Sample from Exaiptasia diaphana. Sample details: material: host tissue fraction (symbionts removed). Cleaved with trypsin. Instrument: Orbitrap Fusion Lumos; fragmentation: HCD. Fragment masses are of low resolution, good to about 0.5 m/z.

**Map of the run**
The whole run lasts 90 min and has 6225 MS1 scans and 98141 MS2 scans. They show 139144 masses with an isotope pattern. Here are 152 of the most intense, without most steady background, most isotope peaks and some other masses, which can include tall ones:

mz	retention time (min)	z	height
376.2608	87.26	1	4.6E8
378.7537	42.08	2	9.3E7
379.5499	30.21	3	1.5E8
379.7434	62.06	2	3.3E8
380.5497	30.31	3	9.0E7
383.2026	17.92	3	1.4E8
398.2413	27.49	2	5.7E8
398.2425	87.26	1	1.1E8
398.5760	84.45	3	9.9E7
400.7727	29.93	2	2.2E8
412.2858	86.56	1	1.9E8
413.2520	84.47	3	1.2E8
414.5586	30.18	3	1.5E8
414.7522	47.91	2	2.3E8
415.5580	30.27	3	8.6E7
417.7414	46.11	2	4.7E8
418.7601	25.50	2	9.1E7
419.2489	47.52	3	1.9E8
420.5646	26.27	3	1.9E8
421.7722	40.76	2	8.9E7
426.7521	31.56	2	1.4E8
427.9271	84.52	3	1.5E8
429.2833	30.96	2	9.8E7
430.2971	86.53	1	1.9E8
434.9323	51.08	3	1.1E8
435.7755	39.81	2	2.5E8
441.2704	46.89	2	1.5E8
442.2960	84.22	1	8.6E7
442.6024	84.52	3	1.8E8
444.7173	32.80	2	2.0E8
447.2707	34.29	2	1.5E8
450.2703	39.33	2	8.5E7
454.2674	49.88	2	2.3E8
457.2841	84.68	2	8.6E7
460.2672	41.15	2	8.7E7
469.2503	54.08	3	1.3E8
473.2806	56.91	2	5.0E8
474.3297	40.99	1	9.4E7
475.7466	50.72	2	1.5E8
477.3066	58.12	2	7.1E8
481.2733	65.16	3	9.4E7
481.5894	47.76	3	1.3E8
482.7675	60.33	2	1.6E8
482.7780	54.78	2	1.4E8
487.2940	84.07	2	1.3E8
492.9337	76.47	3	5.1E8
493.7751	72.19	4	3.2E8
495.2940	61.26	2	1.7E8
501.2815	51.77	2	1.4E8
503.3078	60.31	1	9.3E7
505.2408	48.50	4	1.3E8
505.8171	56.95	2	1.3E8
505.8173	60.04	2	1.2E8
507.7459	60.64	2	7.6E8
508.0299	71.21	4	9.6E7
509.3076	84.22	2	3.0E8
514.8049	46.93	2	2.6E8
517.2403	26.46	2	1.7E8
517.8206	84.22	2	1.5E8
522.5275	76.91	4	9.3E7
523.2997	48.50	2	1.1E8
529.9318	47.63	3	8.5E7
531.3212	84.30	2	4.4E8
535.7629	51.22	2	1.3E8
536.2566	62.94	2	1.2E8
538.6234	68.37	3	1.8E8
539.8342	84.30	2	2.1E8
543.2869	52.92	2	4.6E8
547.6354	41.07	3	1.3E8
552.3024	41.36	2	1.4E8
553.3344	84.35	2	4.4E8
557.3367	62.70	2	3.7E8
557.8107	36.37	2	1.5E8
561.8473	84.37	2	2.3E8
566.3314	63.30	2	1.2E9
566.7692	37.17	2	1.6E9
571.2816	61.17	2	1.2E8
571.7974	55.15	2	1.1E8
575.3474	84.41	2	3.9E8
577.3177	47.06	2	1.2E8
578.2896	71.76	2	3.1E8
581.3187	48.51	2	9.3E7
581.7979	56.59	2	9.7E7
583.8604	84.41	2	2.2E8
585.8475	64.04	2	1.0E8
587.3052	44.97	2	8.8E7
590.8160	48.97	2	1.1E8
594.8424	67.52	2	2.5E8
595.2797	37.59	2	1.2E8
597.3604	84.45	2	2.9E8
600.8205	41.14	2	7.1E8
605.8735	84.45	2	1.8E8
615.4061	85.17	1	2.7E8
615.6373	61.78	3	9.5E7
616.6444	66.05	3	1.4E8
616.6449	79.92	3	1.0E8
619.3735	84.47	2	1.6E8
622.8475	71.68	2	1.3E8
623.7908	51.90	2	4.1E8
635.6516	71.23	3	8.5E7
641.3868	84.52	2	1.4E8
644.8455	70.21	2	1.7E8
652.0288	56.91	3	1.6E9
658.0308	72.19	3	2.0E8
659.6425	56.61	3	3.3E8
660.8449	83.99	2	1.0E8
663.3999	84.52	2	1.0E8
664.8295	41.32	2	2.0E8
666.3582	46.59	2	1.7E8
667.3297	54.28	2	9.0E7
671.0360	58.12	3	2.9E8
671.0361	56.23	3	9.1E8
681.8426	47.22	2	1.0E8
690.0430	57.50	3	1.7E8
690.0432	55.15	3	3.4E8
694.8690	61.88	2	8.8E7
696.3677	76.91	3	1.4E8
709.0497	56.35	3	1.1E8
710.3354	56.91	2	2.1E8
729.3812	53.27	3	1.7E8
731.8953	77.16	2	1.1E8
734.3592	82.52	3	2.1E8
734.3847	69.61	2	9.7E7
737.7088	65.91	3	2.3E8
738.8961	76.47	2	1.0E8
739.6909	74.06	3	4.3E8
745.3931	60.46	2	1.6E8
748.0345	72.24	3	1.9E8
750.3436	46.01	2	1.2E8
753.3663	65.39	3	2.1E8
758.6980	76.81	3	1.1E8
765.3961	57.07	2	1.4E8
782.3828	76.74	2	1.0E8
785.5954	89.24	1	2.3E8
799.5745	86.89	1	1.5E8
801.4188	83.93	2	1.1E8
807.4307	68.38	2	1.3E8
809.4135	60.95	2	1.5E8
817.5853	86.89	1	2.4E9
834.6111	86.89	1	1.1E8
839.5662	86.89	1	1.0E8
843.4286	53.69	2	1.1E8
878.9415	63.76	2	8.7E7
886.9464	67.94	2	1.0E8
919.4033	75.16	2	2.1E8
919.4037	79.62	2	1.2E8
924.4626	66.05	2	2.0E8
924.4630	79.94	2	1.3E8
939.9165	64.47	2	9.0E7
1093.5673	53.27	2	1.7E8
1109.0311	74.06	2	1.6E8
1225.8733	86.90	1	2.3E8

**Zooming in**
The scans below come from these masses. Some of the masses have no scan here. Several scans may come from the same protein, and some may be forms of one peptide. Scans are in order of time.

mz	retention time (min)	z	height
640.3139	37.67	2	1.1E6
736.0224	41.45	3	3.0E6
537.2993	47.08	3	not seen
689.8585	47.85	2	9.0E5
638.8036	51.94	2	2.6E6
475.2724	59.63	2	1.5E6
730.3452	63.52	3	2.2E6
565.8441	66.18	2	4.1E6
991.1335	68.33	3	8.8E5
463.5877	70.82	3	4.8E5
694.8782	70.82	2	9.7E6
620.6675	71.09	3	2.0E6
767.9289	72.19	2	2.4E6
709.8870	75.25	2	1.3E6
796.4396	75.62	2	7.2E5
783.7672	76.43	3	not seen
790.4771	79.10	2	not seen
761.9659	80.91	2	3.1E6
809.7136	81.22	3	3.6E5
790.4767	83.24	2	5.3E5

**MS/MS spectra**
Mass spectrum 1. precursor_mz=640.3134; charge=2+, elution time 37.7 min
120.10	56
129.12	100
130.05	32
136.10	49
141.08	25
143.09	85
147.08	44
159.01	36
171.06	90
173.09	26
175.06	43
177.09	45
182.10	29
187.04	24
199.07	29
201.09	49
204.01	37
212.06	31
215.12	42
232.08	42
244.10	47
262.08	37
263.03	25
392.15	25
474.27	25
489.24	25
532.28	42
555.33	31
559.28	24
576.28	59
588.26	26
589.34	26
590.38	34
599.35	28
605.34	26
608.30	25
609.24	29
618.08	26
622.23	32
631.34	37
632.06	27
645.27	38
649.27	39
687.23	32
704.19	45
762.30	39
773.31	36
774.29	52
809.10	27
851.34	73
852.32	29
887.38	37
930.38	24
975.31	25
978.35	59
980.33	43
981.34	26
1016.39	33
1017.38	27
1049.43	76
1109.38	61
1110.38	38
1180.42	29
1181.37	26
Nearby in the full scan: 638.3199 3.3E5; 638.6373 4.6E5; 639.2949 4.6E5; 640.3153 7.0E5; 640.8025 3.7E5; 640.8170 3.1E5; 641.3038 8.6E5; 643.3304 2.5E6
Fragment matches: y1 (147.08); y2 (262.08); y4 (489.24); y5 (576.28); y6 (704.19); y7 (851.34); y8 (980.33); y9 (1109.38); y9(2+) (555.33); y10 (1180.42); b2 (171.06); y1-18 (129.12); y5-17 (559.28); a2 (143.09); parent-18(2+) (631.34); parent-17(2+) (632.06); imm(F) (120.10); y7 iso1 (852.32); y8 iso1 (981.34); y9 iso1 (1110.38); y10 iso1 (1181.37)
First choice: VAEEFQSNIDK, 99%

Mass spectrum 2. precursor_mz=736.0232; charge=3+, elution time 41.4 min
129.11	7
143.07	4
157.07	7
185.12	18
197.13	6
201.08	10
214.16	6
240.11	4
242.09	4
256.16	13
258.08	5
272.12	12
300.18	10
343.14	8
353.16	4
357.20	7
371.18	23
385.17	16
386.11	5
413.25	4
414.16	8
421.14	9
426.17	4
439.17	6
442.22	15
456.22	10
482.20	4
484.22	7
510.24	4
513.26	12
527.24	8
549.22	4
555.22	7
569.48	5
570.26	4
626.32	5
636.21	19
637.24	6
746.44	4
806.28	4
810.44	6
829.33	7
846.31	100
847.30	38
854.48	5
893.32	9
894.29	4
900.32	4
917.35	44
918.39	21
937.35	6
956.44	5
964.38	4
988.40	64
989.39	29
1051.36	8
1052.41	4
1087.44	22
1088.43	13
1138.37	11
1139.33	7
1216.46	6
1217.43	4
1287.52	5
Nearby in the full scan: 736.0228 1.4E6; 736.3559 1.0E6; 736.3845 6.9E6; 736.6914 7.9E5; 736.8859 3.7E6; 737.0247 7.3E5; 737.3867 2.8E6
Fragment matches: y7 (806.28); y8 (893.32); y9 (964.38); y11 (1138.37); y12(2+) (626.32); y16(2+) (854.48); b2 (242.09); b3 (371.18); y1-18 (129.11); y2-17 (201.08); b3-18 (353.16); b4-17 (482.20); b8-18 (937.35); a2 (214.16); a3 (343.14); y8 iso1 (894.29); y11 iso1 (1139.33)
First choice: QLEQAQQELSSASSEEDKAK, 99%

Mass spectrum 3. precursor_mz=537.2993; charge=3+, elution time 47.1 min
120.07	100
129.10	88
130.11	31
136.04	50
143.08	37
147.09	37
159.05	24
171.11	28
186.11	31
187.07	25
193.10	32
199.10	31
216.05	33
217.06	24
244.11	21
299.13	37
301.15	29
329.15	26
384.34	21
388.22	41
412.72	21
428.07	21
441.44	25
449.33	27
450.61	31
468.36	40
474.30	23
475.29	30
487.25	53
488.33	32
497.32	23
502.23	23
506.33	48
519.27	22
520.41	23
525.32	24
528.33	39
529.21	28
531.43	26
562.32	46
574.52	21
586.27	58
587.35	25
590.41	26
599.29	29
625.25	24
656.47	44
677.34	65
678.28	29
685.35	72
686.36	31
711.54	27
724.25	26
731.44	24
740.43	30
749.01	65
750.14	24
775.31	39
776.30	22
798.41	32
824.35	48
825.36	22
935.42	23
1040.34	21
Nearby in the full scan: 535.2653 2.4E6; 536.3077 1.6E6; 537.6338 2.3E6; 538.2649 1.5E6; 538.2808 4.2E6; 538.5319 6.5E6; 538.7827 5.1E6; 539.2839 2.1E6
Fragment matches: y3 (329.15); y5 (487.25); y5(2+) (244.11); y6 (586.27); y7 (685.35); y8 (798.41); y9 (935.42); y9(2+) (468.36); y10(2+) (525.32); y12(2+) (656.47); y14(2+) (749.01); b2 (171.11); b3 (299.13); b10(2+) (562.32); y13-18(2+) (711.54); a2 (143.08); parent-18(3+) (531.43); imm(Y) (136.04); y6 iso1 (587.35); y7 iso1 (686.36)
First choice: LGQYVNHIVVGTPGR, 99%

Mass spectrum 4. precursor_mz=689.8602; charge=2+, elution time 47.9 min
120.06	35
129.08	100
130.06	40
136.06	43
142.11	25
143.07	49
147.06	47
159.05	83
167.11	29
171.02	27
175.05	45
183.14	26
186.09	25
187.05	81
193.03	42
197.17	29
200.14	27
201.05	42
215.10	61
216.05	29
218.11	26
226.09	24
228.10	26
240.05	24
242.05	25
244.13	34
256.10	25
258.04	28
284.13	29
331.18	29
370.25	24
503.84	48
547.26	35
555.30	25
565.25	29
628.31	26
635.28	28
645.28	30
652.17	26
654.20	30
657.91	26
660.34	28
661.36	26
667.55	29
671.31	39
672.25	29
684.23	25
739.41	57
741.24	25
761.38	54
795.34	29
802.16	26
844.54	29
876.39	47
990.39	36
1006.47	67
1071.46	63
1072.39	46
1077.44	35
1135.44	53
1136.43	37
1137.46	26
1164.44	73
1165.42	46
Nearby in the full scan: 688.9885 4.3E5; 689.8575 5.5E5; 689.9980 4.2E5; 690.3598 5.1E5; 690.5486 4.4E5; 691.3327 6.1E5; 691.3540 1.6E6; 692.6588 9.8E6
Fragment matches: y1 (147.06); y2 (218.11); y3 (331.18); y5 (547.26); y6 (660.34); y7 (761.38); y8 (876.39); y9 (990.39); y10 (1077.44); y11 (1164.44); b2 (215.10); y1-18 (129.08); y2-18 (200.14); b2-18 (197.17); b3-18 (284.13); a2 (187.05); y11 iso1 (1165.42)
First choice: LTSSNDTLTDLAK, 99%

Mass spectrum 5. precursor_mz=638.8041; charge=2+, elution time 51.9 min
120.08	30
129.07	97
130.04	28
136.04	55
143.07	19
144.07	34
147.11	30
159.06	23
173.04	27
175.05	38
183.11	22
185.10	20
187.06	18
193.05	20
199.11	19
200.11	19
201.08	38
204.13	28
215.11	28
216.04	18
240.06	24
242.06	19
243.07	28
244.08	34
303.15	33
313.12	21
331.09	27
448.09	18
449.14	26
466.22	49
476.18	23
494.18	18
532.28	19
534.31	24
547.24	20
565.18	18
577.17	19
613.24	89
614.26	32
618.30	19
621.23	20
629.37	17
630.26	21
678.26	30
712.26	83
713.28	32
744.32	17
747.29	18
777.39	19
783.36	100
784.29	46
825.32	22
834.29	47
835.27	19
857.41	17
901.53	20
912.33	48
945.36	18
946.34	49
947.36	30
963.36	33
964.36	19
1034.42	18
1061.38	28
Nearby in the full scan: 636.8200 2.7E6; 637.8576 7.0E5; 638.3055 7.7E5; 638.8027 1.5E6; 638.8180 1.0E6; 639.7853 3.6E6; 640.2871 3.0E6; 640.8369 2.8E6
Fragment matches: y1 (175.05); y2 (303.15); y3 (466.22); y4 (613.24); y5 (712.26); y6 (783.36); y7 (946.34); y8 (1061.38); b2 (129.07); b3 (216.04); b4 (331.09); b5 (494.18); b6 (565.18); y3-18 (448.09); y3-17 (449.14); b4-18 (313.12); b5-18 (476.18); b6-18 (547.24); imm(F) (120.08); imm(Y) (136.04); y4 iso1 (614.26); y5 iso1 (713.28); y6 iso1 (784.29); y7 iso1 (947.36)
First choice: AGSDYAVFYQR, 99%

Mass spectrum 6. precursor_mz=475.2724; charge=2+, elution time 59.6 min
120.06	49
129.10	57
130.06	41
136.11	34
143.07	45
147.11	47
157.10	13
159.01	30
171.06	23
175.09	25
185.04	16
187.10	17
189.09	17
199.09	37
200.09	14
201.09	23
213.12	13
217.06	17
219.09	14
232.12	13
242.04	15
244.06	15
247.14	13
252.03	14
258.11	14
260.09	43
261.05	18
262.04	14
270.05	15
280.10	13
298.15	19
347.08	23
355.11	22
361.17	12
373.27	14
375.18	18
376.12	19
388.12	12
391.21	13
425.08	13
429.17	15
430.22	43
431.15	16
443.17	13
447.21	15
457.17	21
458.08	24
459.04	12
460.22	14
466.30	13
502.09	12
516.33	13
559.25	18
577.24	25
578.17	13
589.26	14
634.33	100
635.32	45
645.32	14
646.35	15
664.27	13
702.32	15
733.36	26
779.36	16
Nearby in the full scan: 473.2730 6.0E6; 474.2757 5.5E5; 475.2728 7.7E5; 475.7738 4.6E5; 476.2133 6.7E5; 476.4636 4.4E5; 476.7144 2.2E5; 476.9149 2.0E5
Fragment matches: y1 (147.11); y2 (260.09); y3 (373.27); y4 (430.22); y6 (634.33); y7 (733.36); b2 (217.06); y1-18 (129.10); b2-18 (199.09); b3-18 (298.15); a2 (189.09); b4-18 or y3-18 (355.11); b6-18 or y5-18 (559.25); b6 or y5 (577.24); parent-18(2+) (466.30); imm(F) (120.06); y4 iso1 (431.15); y6 iso1 (635.32)
First choice: ESVGFGILK, 99%

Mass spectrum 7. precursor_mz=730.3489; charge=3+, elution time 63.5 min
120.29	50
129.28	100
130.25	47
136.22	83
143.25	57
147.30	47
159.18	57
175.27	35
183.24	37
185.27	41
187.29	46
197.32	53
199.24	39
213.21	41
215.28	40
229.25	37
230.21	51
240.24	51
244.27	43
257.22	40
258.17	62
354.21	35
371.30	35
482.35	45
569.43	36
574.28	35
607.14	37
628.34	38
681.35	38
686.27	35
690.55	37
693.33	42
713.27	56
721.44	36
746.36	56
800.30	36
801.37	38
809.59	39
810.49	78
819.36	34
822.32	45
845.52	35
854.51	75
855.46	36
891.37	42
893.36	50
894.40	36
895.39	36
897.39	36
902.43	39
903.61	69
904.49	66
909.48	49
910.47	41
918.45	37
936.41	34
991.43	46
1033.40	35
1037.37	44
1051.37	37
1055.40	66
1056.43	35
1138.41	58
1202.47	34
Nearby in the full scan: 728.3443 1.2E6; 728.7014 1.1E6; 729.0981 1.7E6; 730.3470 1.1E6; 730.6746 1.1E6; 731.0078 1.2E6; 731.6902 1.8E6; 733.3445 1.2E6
Against scan 2, this peptide measures about 17.02 Da lighter. Recurring here: that scan's y8 and y16(2+). Moved by the same mass: that scan's b3 to 354.21.
Fragment matches: y1 (147.30); y8 (893.36); y15(2+) (819.36); y16(2+) (854.51); y17(2+) (918.45); b3 (354.21); b6 (681.35); b15(2+) (800.30); y10 or b9 (1051.37); y11 or b10 (1138.41); y8 iso1 (894.40)
First choice: (pyro)-QLEQAQQELSSASSEEDKAK, 90%

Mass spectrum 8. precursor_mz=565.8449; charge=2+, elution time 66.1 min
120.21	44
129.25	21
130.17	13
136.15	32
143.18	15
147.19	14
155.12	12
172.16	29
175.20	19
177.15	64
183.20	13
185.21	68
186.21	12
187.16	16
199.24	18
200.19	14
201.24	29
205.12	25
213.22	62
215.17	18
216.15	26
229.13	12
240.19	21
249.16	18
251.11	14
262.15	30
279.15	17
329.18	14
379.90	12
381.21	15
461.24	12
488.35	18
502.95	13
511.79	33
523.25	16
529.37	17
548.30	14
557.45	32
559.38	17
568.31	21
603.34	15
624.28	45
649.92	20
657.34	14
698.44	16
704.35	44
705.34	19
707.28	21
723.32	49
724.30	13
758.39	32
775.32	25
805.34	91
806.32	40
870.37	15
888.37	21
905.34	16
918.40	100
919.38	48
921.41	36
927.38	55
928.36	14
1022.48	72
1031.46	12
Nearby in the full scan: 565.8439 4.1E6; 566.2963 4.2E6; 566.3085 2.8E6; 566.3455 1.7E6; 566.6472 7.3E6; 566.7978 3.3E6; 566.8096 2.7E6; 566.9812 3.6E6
Fragment matches: y1 (175.20); y2 (262.15); y4 (488.35); y5 (603.34); y6 (704.35); y7 (805.34); y8 (918.40); y9 (1031.46); b2 (213.22); a2 (185.21); y6 iso1 (705.34); y7 iso1 (806.32); y8 iso1 (919.38)
First choice: VLITTDLLSR, 99%

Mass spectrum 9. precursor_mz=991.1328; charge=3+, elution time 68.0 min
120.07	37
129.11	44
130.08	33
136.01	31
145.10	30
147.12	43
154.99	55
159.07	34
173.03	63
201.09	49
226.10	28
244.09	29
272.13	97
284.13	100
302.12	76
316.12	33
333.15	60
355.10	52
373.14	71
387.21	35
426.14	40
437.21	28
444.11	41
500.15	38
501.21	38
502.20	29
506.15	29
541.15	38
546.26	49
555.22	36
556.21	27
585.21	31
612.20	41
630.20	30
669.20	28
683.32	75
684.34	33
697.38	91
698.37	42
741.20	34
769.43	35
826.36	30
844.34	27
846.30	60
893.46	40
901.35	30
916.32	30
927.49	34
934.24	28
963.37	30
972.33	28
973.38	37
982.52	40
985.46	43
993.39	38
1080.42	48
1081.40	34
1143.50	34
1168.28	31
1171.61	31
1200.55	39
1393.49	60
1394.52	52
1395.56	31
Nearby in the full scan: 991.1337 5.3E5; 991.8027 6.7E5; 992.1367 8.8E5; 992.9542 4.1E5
Fragment matches: y1 (147.12); y3 (333.15); y5 (546.26); y6 (683.32); y7 (846.30); y8 (993.39); y9 (1080.42); y12 (1393.49); y12(2+) (697.38); y14(2+) (769.43); y16(2+) (893.46); y21(2+) (1143.50); y22(2+) (1171.61); y23(2+) (1200.55); b2 (173.03); b3 (302.12); b4 (373.14); b5 (444.11); b7 (630.20); b2-18 (154.99); b4-18 (355.10); b5-18 (426.14); b6-18 (555.22); b7-18 (612.20); b8-18 (669.20); a2 (145.10); imm(F) (120.07); imm(Y) (136.01); y6 iso1 (684.34); y9 iso1 (1081.40); y12 iso1 (1394.52)
First choice: ATEAAEGGPAM(ox)ALTFGSPSESFYHNVSVK, 99%

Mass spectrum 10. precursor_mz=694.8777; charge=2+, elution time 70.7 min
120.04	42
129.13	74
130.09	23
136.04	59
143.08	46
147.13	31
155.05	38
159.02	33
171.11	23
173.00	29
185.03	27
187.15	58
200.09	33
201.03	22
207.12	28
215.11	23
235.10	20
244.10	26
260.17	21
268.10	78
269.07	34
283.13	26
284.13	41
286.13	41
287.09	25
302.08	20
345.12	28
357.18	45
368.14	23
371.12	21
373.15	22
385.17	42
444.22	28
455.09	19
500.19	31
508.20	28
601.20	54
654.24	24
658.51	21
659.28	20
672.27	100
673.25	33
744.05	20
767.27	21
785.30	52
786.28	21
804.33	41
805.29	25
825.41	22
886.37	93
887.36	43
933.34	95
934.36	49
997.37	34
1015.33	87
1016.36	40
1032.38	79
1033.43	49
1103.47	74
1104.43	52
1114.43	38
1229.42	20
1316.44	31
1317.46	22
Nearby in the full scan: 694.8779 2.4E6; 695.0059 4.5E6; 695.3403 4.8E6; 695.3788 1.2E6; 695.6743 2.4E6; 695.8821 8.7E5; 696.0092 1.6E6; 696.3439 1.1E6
Fragment matches: y1 (147.13); y2 (260.17); y3 (373.15); y4 (444.22); y7 (804.33); y8 (933.34); y9 (1032.38); y10 (1103.47); b2 (173.00); b3 (286.13); b4 (357.18); b2-18 (155.05); b3-18 (268.10); y7 iso1 (805.29); y8 iso1 (934.36); y9 iso1 (1033.43); y10 iso1 (1104.43)
First choice: ATIAVEC(cam)AEALLK, 99%

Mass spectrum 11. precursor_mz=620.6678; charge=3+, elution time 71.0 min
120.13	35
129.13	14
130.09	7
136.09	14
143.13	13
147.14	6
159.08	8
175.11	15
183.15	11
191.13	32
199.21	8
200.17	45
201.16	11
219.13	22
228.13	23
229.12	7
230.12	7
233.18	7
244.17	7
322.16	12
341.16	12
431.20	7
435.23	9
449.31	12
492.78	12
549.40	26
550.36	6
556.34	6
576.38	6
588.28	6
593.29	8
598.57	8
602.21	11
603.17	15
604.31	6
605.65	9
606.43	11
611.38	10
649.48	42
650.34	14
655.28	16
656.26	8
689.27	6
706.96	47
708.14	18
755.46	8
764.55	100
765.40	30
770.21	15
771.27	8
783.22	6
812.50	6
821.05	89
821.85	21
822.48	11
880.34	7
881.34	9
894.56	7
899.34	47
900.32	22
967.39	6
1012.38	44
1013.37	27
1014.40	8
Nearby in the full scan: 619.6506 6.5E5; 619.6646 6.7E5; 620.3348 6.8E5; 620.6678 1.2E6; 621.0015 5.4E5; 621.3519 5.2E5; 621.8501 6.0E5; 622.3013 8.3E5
Fragment matches: y1 (175.11); y7(2+) (449.31); y8(2+) (492.78); y9(2+) (549.40); y12(2+) (706.96); y13(2+) (764.55); y14(2+) (821.05); y15(2+) (894.56); b2 (219.13); y13-18(2+) (755.46); b14-18(2+) (770.21); a2 (191.13); y11(2+) or b6 (649.48); imm(F) (120.13)
First choice: AFIDDSIISPPRPFQR selected as M+1, 99%

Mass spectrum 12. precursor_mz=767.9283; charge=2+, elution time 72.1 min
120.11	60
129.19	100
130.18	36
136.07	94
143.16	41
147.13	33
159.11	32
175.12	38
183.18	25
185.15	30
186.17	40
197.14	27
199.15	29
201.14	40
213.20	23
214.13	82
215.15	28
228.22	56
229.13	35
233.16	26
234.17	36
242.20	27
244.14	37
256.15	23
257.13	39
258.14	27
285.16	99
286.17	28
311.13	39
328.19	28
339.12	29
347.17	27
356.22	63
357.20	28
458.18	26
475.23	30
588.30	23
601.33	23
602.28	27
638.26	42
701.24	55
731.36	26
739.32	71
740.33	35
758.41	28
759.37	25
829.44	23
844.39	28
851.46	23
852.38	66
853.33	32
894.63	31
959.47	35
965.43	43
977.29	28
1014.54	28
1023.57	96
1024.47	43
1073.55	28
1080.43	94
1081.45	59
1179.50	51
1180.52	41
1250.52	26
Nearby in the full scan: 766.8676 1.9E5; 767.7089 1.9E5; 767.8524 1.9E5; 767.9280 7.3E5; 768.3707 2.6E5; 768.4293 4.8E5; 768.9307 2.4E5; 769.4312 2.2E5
Fragment matches: y1 (147.13); y2 (234.17); y3 (347.17); y4 (475.23); y5 (638.26); y6 (739.32); y7 (852.38); y8 (965.43); y9 (1080.43); y10 (1179.50); y11 (1250.52); b2 (214.13); b3 (285.16); b4 (356.22); y4-17 (458.18); b2-17 (197.14); b4-17 (339.12); a2 (186.17); a3 (257.13); a4 (328.19); imm(Y) (136.07); y6 iso1 (740.33); y7 iso1 (853.33); y9 iso1 (1081.45); y10 iso1 (1180.52)
First choice: VNAAVDILTYQISK, 99%

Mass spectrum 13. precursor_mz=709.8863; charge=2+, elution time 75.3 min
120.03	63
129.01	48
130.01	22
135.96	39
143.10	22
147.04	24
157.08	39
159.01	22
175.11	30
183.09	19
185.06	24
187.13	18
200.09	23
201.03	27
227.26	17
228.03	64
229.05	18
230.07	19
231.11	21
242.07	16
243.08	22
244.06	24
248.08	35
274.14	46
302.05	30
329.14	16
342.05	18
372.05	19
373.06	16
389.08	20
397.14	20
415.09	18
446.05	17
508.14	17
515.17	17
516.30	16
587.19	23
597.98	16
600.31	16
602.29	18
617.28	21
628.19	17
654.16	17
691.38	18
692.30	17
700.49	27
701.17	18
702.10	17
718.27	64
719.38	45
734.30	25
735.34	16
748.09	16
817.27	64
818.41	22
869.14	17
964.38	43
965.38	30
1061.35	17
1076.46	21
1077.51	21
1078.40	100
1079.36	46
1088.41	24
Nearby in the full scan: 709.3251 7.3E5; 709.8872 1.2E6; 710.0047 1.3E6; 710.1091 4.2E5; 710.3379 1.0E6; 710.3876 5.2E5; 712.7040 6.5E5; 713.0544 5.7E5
Fragment matches: y1 (175.11); y2 (274.14); y3 (389.08); y5 (617.28); y6 (718.27); y7 (817.27); y8 (964.38); y9 (1078.40); b2 (157.08); b3 (228.03); b6 (602.29); y3-17 (372.05); a2 (129.01); a3 (200.09); imm(F) (120.03); y7 iso1 (818.41); y8 iso1 (965.38); y9 iso1 (1079.36)
First choice: GVAINFVTLDDVR, 99%

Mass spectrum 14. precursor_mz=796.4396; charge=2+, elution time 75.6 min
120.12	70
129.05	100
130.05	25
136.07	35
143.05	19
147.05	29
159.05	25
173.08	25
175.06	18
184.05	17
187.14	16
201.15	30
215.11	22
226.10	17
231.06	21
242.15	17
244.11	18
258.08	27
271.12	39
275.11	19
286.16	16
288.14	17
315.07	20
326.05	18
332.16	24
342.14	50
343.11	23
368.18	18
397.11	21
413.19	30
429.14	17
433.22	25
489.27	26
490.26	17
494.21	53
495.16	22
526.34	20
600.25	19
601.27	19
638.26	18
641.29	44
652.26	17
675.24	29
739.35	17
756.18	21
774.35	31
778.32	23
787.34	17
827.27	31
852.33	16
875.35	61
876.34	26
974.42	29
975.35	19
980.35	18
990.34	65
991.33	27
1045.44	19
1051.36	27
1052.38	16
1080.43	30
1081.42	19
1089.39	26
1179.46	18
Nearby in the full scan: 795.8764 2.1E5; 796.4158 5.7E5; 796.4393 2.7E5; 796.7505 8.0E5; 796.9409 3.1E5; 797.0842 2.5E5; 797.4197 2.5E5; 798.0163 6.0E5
Against scan 12, the neutral mass is about 57.02 Da heavier. Recurring here: scan 12's y1, y5, y6, y7 and y9. Shifted by that mass: that scan's b2 to 271.12, b3 to 342.14, b4 to 413.19.
Fragment matches: y1 (147.05); y5 (638.26); y6 (739.35); y7 (852.33); y9 (1080.43); b2 (271.12); b3 (342.14); b4 (413.19); b5-18 (494.21); a1 (129.05); parent-18(2+) (787.34); imm(Y) (136.07); y9 iso1 (1081.42)
First choice: (cam)-VNAAVDILTYQISK, 75%

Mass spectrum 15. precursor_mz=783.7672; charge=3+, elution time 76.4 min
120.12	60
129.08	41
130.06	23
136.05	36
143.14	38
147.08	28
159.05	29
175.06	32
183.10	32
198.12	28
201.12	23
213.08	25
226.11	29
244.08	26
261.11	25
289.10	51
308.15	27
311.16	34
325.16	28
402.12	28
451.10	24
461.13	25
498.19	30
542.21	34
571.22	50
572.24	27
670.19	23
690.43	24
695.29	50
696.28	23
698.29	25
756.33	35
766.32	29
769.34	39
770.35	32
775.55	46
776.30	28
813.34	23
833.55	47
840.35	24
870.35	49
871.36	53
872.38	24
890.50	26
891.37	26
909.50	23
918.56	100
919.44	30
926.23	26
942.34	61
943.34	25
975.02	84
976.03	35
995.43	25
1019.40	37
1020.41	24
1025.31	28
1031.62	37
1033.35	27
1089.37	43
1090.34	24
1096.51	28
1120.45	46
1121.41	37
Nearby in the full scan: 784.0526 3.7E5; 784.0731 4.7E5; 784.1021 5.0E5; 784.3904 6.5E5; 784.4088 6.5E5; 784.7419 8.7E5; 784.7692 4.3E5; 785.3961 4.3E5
Fragment matches: y1 (175.06); y3(2+) (201.12); y4 (498.19); y6 (698.29); y7 (813.34); y8 (870.35); y9 (1033.35); y10 (1120.45); b2 (244.08); b6 (695.29); b8 (891.37); b9 (1019.40); b14(2+) (769.34); b17(2+) (926.23); b18(2+) (975.02); b19(2+) (1031.62); b2-18 (226.11); imm(Y) (136.05); b6 iso1 (696.28); b9 iso1 (1020.41); y10 iso1 (1121.41)
First choice: KDLPQIPVQPISYGDAEPLLR, 99%

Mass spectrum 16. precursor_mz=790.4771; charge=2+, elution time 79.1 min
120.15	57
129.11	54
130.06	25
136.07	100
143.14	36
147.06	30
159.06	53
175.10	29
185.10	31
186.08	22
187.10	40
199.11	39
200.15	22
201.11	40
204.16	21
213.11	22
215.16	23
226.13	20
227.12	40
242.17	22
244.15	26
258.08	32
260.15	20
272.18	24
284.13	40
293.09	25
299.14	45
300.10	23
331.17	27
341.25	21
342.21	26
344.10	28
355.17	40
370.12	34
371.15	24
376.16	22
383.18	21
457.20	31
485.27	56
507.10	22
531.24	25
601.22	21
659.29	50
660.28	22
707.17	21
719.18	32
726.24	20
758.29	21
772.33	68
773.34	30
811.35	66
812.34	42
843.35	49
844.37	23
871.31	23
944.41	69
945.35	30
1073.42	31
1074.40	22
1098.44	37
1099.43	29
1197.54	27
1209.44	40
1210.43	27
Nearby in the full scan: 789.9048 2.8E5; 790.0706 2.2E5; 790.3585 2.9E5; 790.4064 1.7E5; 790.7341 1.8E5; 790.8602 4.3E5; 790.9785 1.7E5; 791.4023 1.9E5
Fragment matches: y1 (147.06); y2 (260.15); y4 (485.27); y10 (1098.44); y11 (1197.54); b2 (227.12); b3 (284.13); b4 (383.18); y1-18 (129.11); y2-18 (242.17); y3-18 (370.12); a2 (199.11); a4 (355.17); y10 iso1 (1099.43)
First choice: LLGVVGTD(cam)VALPQLK, 35%

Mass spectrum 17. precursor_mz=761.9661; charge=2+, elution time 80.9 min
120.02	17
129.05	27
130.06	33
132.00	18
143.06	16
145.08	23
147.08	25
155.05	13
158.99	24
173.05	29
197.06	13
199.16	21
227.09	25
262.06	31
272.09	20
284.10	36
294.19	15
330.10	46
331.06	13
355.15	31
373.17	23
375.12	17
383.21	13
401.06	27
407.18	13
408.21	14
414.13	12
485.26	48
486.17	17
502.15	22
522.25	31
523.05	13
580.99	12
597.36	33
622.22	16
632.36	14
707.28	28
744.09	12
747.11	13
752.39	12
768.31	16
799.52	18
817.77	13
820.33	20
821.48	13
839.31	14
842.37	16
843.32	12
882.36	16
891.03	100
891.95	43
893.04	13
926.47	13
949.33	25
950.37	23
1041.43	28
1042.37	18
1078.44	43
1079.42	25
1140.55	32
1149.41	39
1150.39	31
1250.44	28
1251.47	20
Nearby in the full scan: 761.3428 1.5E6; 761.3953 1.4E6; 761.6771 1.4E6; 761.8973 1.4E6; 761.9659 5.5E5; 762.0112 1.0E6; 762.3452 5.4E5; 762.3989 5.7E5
Fragment matches: y1 (147.08); y4 (485.26); y7 (768.31); y10 (1041.43); y11 (1140.55); b2 (227.09); b3 (284.10); b4 (383.21); y1-18 (129.05); b7-18 (622.22); a2 (199.16); a4 (355.15); y4 iso1 (486.17); y10 iso1 (1042.37)
First choice: LLGVVGTDVALPQLK, 99%

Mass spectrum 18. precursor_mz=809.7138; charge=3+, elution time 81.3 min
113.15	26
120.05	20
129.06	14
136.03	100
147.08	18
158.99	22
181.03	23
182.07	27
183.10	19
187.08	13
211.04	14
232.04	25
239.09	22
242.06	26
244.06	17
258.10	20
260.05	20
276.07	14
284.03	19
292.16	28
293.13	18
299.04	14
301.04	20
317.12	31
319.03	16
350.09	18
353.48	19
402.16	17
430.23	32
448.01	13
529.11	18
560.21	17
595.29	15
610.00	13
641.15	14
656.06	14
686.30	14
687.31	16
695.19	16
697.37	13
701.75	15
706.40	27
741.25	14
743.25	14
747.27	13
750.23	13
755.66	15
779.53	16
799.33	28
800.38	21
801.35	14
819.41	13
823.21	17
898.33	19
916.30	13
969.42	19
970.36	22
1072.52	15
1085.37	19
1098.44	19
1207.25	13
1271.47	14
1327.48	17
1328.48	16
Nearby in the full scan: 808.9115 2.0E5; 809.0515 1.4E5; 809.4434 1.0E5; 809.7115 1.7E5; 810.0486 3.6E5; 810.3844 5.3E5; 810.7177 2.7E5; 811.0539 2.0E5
Fragment matches: no ion series assigned
First choice: unassigned

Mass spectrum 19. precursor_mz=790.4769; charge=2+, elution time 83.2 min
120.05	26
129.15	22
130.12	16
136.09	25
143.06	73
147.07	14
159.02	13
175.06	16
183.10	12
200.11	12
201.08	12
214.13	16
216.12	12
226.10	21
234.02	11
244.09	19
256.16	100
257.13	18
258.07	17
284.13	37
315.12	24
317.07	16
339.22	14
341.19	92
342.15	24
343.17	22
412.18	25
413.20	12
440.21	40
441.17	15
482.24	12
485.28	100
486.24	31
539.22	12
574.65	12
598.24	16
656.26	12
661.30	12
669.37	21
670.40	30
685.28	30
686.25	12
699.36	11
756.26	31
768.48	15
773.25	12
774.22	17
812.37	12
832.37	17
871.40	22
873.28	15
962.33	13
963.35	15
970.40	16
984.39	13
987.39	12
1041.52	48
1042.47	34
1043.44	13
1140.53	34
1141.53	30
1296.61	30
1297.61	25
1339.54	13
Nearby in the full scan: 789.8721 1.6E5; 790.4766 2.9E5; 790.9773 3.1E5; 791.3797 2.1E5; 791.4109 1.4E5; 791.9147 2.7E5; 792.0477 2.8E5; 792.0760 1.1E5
Relative to scan 17, the neutral mass is about 57.02 Da heavier. Recurring here: scan 17's y1, y4, y7, y10 and y11. Shifted by that mass: that scan's b2 to 284.13, b3 to 341.19, b4 to 440.21.
Fragment matches: y1 (147.07); y4 (485.28); y5 (598.24); y6 (669.37); y7 (768.48); y9 (984.39); y10 (1041.52); y11 (1140.53); y13 (1296.61); b2 (284.13); b3 (341.19); b4 (440.21); b5 (539.22); b8 (812.37); a1 (143.06); a2 (256.16); a4 (412.18); b4 iso1 (441.17); y4 iso1 (486.24); y10 iso1 (1042.47); y11 iso1 (1141.53); y13 iso1 (1297.61)
First choice: (cam)-LLGVVGTDVALPQLK, 70%

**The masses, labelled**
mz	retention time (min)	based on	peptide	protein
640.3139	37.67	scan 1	VAEEFQSNIDK	glutamate carboxypeptidase II (A0A913XDC6)
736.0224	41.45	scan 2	QLEQAQQELSSASSEEDKAK	ATP synthase F(1) complex subunit delta, mitochondrial (A0A913WY29)
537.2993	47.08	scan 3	LGQYVNHIVVGTPGR	RNA helicase (A0A913XRY8)
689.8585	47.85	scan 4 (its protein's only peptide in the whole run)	LTSSNDTLTDLAK	MIF4G domain-containing protein (A0A913Y045) (rests on one peptide)
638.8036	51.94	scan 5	AGSDYAVFYQR	glutamate carboxypeptidase II (A0A913XDC6)
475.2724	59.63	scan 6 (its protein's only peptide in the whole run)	ESVGFGILK	Roadblock/LAMTOR2 domain-containing protein (A0A913XY92) (rests on one peptide)
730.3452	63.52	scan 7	(pyro)-QLEQAQQELSSASSEEDKAK	ATP synthase F(1) complex subunit delta, mitochondrial (A0A913WY29)
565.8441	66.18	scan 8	VLITTDLLSR	RNA helicase (A0A913XRY8)
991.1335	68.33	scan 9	ATEAAEGGPAM(ox)ALTFGSPSESFYHNVSVK	ATP synthase F(1) complex subunit delta, mitochondrial (A0A913WY29)
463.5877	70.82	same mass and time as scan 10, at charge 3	ATIAVEC(cam)AEALLK	ATP synthase F(1) complex subunit delta, mitochondrial (A0A913WY29)
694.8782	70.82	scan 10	ATIAVEC(cam)AEALLK	ATP synthase F(1) complex subunit delta, mitochondrial (A0A913WY29)
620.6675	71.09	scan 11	AFIDDSIISPPRPFQR selected as M+1	glutamate carboxypeptidase II (A0A913XDC6)
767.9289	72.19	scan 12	VNAAVDILTYQISK	Uncharacterized protein (A0A913Y0K8)
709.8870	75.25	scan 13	GVAINFVTLDDVR	RNA helicase (A0A913XRY8)
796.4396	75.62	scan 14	(cam)-VNAAVDILTYQISK (uncertain)	Uncharacterized protein (A0A913Y0K8), if the peptide is right
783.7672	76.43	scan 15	KDLPQIPVQPISYGDAEPLLR	glutamate carboxypeptidase II (A0A913XDC6)
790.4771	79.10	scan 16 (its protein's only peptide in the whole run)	LLGVVGTD(cam)VALPQLK (only a guess)	VWFA domain-containing protein (A0A913YL33), if the peptide is right (rests on one peptide)
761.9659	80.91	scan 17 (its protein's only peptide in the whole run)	LLGVVGTDVALPQLK	VWFA domain-containing protein (A0A913YL33) (rests on one peptide)
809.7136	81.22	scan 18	unknown	-
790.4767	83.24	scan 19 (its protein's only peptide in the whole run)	(cam)-LLGVVGTDVALPQLK (uncertain)	VWFA domain-containing protein (A0A913YL33), if the peptide is right (rests on one peptide)

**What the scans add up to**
- Scans 1, 5, 11 and 15: 4 peptides of glutamate carboxypeptidase II (A0A913XDC6). These scans cover residues 286-306, 515-525, 634-644 and 666-681 of its 738 residues.
- Scans 2, 7, 9 and 10: 3 peptides of ATP synthase F(1) complex subunit delta, mitochondrial (A0A913WY29). These scans cover residues 25-53 and 129-161 of its 164 residues.
- Scans 3, 8 and 13: 3 peptides of RNA helicase (A0A913XRY8). These scans cover residues 155-169, 333-342 and 378-390 of its 414 residues.